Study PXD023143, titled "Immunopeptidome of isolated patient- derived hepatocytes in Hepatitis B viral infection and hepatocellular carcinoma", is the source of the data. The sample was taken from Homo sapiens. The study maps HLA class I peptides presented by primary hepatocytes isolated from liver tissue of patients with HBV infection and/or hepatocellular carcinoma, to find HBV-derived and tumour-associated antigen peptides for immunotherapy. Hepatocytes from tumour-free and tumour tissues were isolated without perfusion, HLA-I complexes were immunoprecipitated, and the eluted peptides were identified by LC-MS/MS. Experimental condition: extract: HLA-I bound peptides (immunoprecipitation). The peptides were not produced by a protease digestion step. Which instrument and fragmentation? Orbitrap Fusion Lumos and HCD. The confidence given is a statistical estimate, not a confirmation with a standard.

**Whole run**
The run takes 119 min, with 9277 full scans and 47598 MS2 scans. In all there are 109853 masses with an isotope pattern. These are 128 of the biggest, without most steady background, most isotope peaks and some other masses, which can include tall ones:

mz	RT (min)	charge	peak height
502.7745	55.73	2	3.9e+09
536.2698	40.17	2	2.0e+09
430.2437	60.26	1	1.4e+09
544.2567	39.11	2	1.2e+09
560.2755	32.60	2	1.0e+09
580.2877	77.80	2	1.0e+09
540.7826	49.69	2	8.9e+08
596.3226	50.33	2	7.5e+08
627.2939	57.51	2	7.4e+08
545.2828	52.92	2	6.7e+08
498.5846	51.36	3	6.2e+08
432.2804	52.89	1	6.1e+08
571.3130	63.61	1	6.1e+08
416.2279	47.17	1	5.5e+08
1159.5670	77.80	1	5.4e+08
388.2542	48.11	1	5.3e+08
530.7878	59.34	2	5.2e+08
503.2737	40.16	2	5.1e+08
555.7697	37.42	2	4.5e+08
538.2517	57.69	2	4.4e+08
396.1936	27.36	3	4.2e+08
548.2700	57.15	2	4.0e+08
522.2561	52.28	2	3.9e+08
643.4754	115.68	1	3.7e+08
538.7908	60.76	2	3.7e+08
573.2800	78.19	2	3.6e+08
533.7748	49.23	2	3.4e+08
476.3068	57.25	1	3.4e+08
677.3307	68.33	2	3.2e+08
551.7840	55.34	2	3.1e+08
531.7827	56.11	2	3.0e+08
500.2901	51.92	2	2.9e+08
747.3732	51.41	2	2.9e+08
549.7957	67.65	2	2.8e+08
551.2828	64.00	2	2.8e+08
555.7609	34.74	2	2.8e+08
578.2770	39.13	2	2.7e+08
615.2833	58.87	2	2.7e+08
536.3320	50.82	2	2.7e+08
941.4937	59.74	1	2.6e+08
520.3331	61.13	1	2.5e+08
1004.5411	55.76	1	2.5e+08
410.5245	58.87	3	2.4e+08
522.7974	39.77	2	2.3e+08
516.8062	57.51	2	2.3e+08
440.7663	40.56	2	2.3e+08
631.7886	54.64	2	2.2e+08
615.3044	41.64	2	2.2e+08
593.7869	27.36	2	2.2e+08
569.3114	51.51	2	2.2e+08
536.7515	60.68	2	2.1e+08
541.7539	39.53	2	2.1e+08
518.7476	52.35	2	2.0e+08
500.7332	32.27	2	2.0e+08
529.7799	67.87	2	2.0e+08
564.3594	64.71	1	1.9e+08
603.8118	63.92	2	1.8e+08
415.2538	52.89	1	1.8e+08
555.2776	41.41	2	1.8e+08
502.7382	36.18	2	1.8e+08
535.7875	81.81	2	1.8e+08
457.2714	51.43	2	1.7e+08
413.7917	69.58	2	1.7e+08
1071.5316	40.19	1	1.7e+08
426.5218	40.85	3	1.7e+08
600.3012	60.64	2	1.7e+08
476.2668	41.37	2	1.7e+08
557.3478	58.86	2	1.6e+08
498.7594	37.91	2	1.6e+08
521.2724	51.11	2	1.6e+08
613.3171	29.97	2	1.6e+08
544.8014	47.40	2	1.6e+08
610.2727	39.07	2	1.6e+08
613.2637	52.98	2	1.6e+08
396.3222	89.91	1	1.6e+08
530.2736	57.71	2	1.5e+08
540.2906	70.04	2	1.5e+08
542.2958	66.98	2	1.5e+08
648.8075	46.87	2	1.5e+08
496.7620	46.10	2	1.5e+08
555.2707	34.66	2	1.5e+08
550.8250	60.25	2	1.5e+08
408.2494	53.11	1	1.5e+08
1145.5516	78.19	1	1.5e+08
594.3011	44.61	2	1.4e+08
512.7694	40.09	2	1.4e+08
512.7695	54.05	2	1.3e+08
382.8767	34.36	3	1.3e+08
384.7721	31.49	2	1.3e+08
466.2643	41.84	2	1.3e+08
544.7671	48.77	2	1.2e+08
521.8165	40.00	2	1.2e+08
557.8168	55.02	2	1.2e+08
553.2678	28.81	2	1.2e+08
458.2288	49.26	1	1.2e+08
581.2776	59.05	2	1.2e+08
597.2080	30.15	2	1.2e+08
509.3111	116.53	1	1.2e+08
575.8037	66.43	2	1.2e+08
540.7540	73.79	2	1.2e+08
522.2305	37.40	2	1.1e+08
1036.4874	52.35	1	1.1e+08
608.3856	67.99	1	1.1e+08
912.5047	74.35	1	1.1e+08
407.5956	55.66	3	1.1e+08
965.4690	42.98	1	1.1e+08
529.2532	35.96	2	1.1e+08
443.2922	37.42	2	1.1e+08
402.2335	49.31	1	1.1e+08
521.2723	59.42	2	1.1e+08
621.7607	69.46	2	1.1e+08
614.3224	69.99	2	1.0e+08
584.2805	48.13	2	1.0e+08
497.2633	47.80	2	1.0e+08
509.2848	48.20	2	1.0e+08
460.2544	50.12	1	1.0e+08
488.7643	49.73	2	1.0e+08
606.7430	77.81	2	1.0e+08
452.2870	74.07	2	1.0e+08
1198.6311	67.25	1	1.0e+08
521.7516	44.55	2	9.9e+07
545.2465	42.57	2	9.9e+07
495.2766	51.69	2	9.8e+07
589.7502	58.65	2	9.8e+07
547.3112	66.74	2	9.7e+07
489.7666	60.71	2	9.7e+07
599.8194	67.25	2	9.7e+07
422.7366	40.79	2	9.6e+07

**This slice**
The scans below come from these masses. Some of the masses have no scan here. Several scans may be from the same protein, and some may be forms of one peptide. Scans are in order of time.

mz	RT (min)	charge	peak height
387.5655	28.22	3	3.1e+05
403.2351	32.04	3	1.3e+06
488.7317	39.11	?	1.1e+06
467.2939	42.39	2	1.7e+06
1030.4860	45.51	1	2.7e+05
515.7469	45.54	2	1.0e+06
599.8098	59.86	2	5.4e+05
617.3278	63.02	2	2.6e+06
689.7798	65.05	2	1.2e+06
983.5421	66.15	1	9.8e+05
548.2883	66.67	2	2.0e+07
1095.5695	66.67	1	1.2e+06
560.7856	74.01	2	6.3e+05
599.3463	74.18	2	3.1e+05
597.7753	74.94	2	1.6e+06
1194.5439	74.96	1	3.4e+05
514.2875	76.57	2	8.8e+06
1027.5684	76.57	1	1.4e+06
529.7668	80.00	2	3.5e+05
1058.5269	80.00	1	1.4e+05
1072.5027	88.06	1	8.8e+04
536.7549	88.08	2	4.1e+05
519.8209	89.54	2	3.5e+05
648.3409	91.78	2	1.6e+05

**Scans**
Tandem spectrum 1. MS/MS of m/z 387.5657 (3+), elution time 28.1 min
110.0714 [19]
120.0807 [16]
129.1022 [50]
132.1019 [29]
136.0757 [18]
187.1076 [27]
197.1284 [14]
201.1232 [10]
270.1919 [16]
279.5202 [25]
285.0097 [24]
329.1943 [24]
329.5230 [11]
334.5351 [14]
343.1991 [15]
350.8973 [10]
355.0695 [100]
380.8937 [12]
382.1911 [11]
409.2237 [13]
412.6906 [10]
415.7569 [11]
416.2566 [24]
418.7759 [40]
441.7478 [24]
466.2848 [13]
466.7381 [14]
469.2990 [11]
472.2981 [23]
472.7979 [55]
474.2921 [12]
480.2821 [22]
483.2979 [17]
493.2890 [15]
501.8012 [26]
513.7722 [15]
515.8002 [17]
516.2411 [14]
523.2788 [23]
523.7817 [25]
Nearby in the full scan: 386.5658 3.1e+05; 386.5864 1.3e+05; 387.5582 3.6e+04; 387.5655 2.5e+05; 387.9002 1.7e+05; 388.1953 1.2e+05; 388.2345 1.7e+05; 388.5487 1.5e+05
Match: RLQKKVM(+15.99)EL (90%)
Protein: Platelet-activating factor acetylhydrolase IB subunit beta (PAFAH1B1, P43034)
Fragment assignments:
mz,ion
132.1019,y1+
270.1919,b2+

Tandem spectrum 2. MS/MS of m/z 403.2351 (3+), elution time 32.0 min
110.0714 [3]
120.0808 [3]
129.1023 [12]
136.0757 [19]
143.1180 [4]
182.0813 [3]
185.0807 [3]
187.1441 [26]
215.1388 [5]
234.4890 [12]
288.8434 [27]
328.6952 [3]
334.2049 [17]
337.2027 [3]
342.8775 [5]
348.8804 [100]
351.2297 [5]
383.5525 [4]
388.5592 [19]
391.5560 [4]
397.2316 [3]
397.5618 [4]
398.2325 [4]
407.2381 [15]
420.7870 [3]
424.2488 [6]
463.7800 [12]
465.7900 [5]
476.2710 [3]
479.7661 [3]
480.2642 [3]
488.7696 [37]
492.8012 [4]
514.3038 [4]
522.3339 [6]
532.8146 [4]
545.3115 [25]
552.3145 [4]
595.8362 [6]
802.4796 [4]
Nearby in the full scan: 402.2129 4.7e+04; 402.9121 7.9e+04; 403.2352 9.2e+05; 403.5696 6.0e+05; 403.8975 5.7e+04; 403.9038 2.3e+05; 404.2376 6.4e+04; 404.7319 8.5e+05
Match: TLERRTLRY (90%)
Protein: Protein WWC3 (WWC3, Q9ULE0)
Fragment assignments:
mz,ion
136.0757,imm. Y
182.0813,y1+
187.1441,a2+
215.1388,b2+
288.8434,y6+++
328.6952,b5++
397.2316,p-H2O+++
397.5618,p-NH3+++
424.2488,y6-NH3++
488.7696,y7-NH3++
545.3115,y8-NH3++
552.3145,y4+

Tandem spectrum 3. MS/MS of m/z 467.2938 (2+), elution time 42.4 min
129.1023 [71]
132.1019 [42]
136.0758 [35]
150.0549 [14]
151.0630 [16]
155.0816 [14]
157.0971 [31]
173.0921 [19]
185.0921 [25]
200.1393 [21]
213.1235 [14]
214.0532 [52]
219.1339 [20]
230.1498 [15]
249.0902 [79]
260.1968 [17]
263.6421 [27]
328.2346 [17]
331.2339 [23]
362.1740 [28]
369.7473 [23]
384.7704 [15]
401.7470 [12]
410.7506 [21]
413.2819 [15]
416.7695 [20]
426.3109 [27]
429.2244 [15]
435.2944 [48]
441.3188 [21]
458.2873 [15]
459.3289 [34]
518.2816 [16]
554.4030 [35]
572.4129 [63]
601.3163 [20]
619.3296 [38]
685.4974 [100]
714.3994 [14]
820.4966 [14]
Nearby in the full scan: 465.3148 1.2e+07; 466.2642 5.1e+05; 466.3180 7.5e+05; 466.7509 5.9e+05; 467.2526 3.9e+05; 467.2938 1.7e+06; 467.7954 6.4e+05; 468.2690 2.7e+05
Match: TM(+15.99)ILKAKL (99%)
Protein: Ribosomal protein S6 kinase alpha-3 (RPS6KA3, P51812)
Fragment assignments:
mz,ion
132.1019,y1+
185.0921,b2-CH4SO+
249.0902,b2+
260.1968,y2+
328.2346,KAK internal
331.2339,y3+
362.1740,b3+
384.7704,y7-CH4SO++
401.7470,b7++
416.7695,y7++
426.3109,ILKA internal
435.2944,p-CH4SO++
441.3188,y4-H2O+
458.2873,p-H2O++
459.3289,y4+
572.4129,y5+
685.4974,y6+

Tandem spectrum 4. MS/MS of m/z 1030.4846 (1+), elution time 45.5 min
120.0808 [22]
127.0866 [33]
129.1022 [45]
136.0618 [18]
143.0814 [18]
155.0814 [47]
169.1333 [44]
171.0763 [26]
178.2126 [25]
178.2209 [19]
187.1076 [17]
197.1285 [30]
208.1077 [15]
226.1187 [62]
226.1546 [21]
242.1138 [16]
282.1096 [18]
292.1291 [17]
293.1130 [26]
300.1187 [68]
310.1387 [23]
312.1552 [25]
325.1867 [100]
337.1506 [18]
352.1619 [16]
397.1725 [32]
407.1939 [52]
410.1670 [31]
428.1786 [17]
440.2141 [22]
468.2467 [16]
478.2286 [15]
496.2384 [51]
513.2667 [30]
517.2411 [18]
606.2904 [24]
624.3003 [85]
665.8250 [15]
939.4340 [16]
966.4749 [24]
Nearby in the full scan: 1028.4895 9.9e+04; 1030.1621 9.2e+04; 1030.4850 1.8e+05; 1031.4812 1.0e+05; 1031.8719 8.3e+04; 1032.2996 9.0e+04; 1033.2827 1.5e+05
Match: PSDPVQPQY (99%)
Protein: Solute carrier family 12 member 9 (SLC12A9, Q9BXP2)
Fragment assignments:
mz,ion
292.1291,y2-H2O+
300.1187,b3+
310.1387,y2+
312.1552,DPV internal
325.1867,PVQ internal
397.1725,b4+
407.1939,y3+
440.2141,DPVQ internal
468.2467,a5+
478.2286,b5-H2O+
496.2384,b5+
517.2411,y4-H2O+
606.2904,b6-H2O+
624.3003,b6+

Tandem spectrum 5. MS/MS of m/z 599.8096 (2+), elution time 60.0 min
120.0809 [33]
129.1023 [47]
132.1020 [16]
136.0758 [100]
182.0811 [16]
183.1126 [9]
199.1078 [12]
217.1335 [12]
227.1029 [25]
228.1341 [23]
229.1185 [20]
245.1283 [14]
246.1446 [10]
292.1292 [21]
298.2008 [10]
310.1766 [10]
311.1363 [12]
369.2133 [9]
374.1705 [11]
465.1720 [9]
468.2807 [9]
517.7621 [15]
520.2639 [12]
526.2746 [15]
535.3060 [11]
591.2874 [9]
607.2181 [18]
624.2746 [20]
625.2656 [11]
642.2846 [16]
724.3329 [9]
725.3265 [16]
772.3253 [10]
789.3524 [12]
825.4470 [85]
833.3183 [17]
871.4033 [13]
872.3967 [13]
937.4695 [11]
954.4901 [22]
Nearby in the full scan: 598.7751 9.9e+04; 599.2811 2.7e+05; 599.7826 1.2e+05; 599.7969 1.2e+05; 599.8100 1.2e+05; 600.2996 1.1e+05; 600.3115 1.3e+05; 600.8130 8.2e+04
Match: FPEPERDPVI (95%)
Protein: DNA polymerase delta catalytic subunit (POLD1, P28340)
Fragment assignments:
mz,ion
120.0809,imm. F
132.1020,y1+
217.1335,a2+
245.1283,b2+
374.1705,b3+
517.7621,y9-NH3++
526.2746,y9++
825.4470,y7+
871.4033,b7+
937.4695,y8-NH3+
954.4901,y8+

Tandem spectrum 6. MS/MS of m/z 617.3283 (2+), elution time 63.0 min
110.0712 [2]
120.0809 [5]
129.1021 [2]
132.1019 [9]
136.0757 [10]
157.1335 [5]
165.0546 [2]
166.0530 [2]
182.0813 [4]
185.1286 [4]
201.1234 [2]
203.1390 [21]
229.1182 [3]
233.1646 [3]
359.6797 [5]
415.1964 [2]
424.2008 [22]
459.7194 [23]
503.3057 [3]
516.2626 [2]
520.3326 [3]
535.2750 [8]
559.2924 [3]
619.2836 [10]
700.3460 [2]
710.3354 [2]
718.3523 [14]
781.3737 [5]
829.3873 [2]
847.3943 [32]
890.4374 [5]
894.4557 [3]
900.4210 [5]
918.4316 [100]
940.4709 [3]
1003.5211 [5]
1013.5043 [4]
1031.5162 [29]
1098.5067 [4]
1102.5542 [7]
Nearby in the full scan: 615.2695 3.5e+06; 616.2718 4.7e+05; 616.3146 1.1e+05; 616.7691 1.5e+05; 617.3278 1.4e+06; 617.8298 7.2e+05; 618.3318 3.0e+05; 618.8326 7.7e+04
Match: HPPSAEVEAIAL (99%)
Protein: Phosphoribosylformylglycinamidine synthase (PFAS, O15067)
Fragment assignments:
mz,ion
110.0712,imm. H
132.1019,y1+
185.1286,y2-H2O+
201.1234,EV-CO internal
203.1390,y2+
229.1182,EV internal
359.6797,b7++
415.1964,b8-H2O++
424.2008,b8++
459.7194,b9++
516.2626,b10++
619.2836,b6+
700.3460,b7-H2O+
718.3523,b7+
829.3873,b8-H2O+
847.3943,b8+
890.4374,a9+
900.4210,b9-H2O+
918.4316,b9+
1003.5211,a10+
1013.5043,b10-H2O+
1031.5162,b10+
1102.5542,b11+

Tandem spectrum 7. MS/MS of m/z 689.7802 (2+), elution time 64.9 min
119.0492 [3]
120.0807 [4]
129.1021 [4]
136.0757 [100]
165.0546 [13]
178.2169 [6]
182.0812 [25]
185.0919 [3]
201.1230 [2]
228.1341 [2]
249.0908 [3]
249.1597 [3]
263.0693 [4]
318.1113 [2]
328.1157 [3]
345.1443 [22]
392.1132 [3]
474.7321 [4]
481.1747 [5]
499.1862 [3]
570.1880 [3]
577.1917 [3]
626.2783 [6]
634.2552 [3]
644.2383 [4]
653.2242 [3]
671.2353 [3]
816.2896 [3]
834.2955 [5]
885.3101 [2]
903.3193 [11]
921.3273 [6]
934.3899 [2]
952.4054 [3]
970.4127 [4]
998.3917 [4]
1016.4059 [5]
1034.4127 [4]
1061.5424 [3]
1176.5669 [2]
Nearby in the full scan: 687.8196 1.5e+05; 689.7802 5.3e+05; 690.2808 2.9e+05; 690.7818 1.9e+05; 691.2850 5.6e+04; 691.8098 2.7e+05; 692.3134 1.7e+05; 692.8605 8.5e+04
Match: YTM(+15.99)SYGDSLYY (99%)
Protein: RNA-binding protein 4 (RBM4, Q9BWF3)
Fragment assignments:
mz,ion
136.0757,imm. Y
182.0812,y1+
201.1230,SL internal
249.0908,TM(+15.99) internal
345.1443,y2+
481.1747,b4-H2O+
499.1862,b4+
644.2383,b5-H2O+
816.2896,b7-H2O+
834.2955,b7+
903.3193,b8-H2O+
921.3273,b8+
970.4127,b9-CH4SO+
1016.4059,b9-H2O+
1034.4127,b9+

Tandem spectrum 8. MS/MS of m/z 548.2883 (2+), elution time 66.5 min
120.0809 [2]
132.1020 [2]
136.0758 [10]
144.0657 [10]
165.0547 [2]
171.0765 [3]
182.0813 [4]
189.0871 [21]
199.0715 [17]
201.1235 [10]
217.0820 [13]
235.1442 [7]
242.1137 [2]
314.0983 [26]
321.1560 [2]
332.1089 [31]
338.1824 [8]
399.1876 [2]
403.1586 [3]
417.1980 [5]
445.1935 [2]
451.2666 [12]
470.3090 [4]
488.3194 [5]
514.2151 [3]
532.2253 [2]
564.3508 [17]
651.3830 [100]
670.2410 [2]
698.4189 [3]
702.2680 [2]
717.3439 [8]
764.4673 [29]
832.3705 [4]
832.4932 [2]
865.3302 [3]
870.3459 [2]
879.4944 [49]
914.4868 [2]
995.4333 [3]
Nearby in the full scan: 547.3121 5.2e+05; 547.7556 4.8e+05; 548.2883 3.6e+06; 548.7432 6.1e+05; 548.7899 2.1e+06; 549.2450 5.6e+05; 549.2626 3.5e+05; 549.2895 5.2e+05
Match: DTDISLIRY (99%)
Protein: Negative elongation factor C/D (NELFCD, Q8IXH7)
Fragment assignments:
mz,ion
136.0758,imm. Y
182.0813,y1+
189.0871,a2+
199.0715,b2-H2O+
201.1235,IS internal
217.0820,b2+
314.0983,b3-H2O+
321.1560,y2-NH3+
332.1089,b3+
338.1824,y2+
417.1980,a4+
445.1935,b4+
451.2666,y3+
470.3090,SLIR internal
514.2151,b5-H2O+
532.2253,b5+
564.3508,y4+
651.3830,y5+
764.4673,y6+
879.4944,y7+
914.4868,b8+

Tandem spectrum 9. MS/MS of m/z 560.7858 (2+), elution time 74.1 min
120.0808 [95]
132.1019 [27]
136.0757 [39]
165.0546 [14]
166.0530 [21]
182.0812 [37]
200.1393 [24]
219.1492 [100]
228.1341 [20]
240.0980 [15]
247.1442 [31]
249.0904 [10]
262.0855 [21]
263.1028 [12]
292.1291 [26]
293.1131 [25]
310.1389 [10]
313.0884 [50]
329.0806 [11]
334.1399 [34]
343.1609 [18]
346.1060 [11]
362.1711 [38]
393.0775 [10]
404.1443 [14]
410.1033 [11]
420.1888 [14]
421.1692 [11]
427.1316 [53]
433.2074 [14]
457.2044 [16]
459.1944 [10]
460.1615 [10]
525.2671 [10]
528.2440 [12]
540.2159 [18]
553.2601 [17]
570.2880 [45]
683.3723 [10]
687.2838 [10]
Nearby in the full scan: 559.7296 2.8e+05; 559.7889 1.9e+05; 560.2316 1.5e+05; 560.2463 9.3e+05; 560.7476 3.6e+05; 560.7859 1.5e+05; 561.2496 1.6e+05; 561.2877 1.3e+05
Match: NLDNLIQQY (99%)
Protein: Protein DOP1A (DOP1A, Q5JWR5)
Fragment assignments:
mz,ion
136.0757,imm. Y
182.0812,y1+
200.1393,a2+
228.1341,b2+
292.1291,y2-H2O+
293.1131,y2-NH3+
310.1389,y2+
343.1609,b3+
420.1888,y3-H2O+
421.1692,y3-NH3+
457.2044,b4+
553.2601,b5-NH3+
570.2880,b5+
683.3723,b6+

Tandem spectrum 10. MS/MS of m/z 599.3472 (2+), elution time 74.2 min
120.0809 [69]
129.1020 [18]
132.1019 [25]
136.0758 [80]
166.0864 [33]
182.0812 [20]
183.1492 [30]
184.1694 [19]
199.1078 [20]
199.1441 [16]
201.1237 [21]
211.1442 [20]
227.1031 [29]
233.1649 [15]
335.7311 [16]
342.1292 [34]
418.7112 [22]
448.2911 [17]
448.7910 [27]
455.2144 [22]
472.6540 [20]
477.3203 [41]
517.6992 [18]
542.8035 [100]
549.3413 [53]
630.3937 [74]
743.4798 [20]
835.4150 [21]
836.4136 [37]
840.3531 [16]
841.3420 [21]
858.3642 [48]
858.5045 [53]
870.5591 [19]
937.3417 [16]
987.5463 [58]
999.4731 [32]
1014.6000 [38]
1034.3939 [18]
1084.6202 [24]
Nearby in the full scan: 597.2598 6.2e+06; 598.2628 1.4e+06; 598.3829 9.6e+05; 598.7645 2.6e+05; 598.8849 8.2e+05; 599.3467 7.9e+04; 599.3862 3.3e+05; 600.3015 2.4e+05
Match: LPEDISALRAL (99%)
Protein: Malignant fibrous histiocytoma-amplified sequence 1 (MFHAS1, Q9Y4C4)
Fragment assignments:
mz,ion
132.1019,y1+
183.1492,a2+
211.1442,b2+
342.1292,PED internal
455.2144,b4+
542.8035,y10++
630.3937,y6+
743.4798,y7+
858.5045,y8+
987.5463,y9+

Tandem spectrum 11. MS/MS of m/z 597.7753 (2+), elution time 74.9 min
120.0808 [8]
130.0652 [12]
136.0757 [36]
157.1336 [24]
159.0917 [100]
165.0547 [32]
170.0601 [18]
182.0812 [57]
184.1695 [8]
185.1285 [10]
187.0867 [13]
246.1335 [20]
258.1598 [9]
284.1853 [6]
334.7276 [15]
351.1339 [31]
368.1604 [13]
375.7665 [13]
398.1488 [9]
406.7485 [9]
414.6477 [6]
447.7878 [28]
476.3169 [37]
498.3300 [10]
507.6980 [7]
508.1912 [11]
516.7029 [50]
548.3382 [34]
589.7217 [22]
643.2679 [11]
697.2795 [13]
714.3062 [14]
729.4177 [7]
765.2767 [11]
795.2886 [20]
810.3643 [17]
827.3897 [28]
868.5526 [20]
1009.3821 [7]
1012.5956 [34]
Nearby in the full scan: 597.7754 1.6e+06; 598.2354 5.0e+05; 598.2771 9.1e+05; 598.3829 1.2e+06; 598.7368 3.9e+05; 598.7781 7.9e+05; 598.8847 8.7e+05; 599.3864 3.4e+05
Match: ALDENGNLWY (90%)
Protein: Tectonin beta-propeller repeat-containing protein 1 (TECPR1, Q7Z6L1)
Fragment assignments:
mz,ion
136.0757,imm. Y
157.1336,a2+
159.0917,imm. W
182.0812,y1+
185.1285,b2+
368.1604,y2+
697.2795,b7-NH3+
714.3062,b7+
810.3643,b8-NH3+
827.3897,b8+

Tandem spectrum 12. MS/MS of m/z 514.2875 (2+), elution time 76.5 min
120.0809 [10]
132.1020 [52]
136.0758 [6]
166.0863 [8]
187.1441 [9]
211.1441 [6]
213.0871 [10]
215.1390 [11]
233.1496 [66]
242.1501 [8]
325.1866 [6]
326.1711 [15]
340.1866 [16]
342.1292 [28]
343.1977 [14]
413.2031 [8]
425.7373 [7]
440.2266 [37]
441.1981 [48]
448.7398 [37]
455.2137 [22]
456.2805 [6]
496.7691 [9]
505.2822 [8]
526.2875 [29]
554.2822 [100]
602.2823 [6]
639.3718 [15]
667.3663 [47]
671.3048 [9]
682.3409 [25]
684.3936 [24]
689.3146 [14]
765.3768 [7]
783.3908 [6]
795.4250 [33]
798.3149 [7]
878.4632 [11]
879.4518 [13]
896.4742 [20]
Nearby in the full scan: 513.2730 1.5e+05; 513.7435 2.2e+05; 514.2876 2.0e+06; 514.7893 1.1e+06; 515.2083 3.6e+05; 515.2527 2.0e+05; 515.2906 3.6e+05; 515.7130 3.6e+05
Match: IPDEVLQTL (95%)
Protein: Zinc finger protein 148 (ZNF148, Q9UQR1)
Fragment assignments:
mz,ion
132.1020,y1+
211.1441,b2+
213.0871,PD internal
215.1390,y2-H2O+
233.1496,y2+
242.1501,LQ internal
326.1711,b3+
342.1292,PDE internal
343.1977,y3-H2O+
441.1981,PDEV internal
455.2137,b4+
456.2805,y4-H2O+
505.2822,p-H2O++
526.2875,a5+
554.2822,b5+
639.3718,a6+
667.3663,b6+
682.3409,PDEVLQ internal
684.3936,y6-H2O+
795.4250,b7+
878.4632,b8-H2O+
879.4518,b8-NH3+
896.4742,b8+

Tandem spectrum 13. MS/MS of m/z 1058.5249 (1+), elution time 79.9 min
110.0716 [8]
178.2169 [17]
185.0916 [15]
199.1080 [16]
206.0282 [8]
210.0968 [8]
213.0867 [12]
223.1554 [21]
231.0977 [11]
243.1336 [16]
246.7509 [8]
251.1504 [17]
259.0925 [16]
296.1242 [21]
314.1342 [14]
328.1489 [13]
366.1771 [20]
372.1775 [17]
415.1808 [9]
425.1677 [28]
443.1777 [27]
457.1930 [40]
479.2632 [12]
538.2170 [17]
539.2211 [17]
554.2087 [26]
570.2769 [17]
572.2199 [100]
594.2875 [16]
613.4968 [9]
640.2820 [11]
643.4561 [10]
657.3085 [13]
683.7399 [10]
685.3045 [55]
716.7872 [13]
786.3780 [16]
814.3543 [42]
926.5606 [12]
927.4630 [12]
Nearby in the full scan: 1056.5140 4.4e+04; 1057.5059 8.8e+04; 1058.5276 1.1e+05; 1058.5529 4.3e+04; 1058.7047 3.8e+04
Match: DPTEEIEIL (99%)
Protein: Ribosomal protein S6 kinase alpha-3 (RPS6KA3, P51812)
Fragment assignments:
mz,ion
185.0916,a2+
199.1080,PT internal
213.0867,b2+
231.0977,TE internal
243.1336,EI internal
259.0925,EE internal
314.1342,b3+
328.1489,PTE internal
372.1775,EEI internal
415.1808,a4+
425.1677,b4-H2O+
443.1777,b4+
457.1930,PTEE internal
554.2087,b5-H2O+
570.2769,PTEEI internal
572.2199,b5+
657.3085,a6+
685.3045,b6+
814.3543,b7+

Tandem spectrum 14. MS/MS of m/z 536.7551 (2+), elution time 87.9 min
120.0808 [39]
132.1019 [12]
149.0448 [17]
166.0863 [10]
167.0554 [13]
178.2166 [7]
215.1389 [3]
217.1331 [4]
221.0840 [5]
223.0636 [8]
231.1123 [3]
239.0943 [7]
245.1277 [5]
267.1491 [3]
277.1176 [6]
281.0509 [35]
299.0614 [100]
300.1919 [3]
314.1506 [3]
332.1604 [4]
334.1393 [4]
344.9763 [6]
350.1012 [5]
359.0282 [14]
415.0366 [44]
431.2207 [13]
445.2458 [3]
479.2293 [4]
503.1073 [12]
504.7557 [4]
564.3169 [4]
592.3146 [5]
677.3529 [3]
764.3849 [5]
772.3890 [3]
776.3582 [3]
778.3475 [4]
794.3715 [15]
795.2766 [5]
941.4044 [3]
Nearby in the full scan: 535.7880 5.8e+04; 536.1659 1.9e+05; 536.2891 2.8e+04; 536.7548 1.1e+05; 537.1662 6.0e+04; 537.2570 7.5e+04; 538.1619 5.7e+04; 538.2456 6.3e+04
Match: FPSFISDM(+15.99)L (99%)
Protein: Protein DOP1A (DOP1A, Q5JWR5)
Fragment assignments:
mz,ion
120.0808,imm. F
132.1019,y1+
215.1389,y2-CH4SO+
217.1331,a2+
245.1277,b2+
314.1506,b3-H2O+
332.1604,b3+
350.1012,SDM(+15.99) internal
445.2458,PSFI internal
479.2293,b4+
504.7557,p-CH4SO++
564.3169,a5+
592.3146,b5+
677.3529,y6-CH4SO+
764.3849,y7-CH4SO+
776.3582,b7-H2O+
794.3715,b7+
941.4044,b8+

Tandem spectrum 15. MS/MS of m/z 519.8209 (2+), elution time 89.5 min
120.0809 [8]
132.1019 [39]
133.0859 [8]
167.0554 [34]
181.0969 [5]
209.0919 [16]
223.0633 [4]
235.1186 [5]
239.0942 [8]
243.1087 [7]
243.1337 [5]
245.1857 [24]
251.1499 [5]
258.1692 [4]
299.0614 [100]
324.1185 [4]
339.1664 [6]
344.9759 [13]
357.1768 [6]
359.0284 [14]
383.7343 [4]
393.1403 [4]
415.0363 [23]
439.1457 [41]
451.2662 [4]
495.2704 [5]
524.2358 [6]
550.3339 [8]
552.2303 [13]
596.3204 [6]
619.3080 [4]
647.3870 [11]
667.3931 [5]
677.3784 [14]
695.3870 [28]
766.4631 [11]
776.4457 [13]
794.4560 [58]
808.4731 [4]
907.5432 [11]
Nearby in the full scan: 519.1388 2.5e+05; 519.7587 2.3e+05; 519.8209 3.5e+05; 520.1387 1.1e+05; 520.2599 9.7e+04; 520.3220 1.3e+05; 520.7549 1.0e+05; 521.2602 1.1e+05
Match: FPHLTVVLL (95%)
Protein: Dolichyl-diphosphooligosaccharide--protein glycosyltransferase subunit TMEM258 (TMEM258, P61165)
Fragment assignments:
mz,ion
120.0809,imm. F
132.1019,y1+
245.1857,y2+
451.2662,HLTV internal
495.2704,b4+
596.3204,b5+
647.3870,PHLTVV internal
667.3931,a6+
677.3784,b6-H2O+
695.3870,b6+
766.4631,a7+
776.4457,b7-H2O+
794.4560,b7+
907.5432,b8+

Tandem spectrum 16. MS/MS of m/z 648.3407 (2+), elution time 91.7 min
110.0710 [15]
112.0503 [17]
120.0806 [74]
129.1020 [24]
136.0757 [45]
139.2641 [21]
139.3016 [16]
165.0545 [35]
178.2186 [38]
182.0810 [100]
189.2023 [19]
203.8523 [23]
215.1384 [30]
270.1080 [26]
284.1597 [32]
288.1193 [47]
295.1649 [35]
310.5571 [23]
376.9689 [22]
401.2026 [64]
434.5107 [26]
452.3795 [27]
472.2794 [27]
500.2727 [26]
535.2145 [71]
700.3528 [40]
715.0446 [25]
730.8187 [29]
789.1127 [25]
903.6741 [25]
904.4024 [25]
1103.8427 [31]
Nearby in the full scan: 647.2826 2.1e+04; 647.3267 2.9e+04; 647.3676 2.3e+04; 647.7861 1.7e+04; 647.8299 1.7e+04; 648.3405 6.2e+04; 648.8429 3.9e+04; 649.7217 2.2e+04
Match: ASELVAELSTLY (99%)
Protein: Negative elongation factor C/D (NELFCD, Q8IXH7)
Fragment assignments:
mz,ion
136.0757,imm. Y
182.0810,y1+
270.1080,b3-H2O+
288.1193,b3+
295.1649,y2+
401.2026,b4+
472.2794,a5+
500.2727,b5+
700.3528,b7+

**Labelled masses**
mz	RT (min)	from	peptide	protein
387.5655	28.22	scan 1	RLQKKVM(+15.99)EL	PAFAH1B1
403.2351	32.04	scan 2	TLERRTLRY	WWC3
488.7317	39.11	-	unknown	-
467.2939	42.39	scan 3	TM(+15.99)ILKAKL	RPS6KA3
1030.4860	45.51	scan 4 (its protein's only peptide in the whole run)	PSDPVQPQY	SLC12A9 (rests on one peptide)
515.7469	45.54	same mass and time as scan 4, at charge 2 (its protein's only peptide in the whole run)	PSDPVQPQY	SLC12A9 (rests on one peptide)
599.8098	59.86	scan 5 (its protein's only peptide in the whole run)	FPEPERDPVI	POLD1 (rests on one peptide)
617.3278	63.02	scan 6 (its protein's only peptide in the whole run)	HPPSAEVEAIAL	PFAS (rests on one peptide)
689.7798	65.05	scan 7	YTM(+15.99)SYGDSLYY	RBM4
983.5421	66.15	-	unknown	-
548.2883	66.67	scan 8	DTDISLIRY	NELFCD
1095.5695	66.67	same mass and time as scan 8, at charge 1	DTDISLIRY	NELFCD
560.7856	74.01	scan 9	NLDNLIQQY	DOP1A
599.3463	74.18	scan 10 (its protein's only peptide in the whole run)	LPEDISALRAL	MFHAS1 (rests on one peptide)
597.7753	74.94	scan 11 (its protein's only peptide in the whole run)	ALDENGNLWY	TECPR1 (rests on one peptide)
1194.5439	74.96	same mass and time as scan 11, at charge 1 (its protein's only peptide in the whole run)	ALDENGNLWY	TECPR1 (rests on one peptide)
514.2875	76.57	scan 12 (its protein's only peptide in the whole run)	IPDEVLQTL	ZNF148 (rests on one peptide)
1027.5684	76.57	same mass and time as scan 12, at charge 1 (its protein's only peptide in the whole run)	IPDEVLQTL	ZNF148 (rests on one peptide)
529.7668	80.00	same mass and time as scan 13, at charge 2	DPTEEIEIL	RPS6KA3
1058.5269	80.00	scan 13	DPTEEIEIL	RPS6KA3
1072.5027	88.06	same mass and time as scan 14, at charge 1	FPSFISDM(+15.99)L	DOP1A
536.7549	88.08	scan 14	FPSFISDM(+15.99)L	DOP1A
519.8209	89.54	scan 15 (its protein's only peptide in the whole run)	FPHLTVVLL	TMEM258 (rests on one peptide)
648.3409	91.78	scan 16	ASELVAELSTLY	NELFCD

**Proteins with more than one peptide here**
- Scans 3 and 13: 2 peptides of Ribosomal protein S6 kinase alpha-3 (RPS6KA3, P51812). These scans cover residues 278-285 and 459-467 of its 740 residues.
- Scans 8 and 16: 2 peptides of Negative elongation factor C/D (NELFCD, Q8IXH7). These scans cover residues 404-415 and 524-532 of its 590 residues.
- Scans 9 and 14: 2 peptides of Protein DOP1A (DOP1A, Q5JWR5). These scans cover residues 1511-1519 and 1689-1697 of its 2465 residues.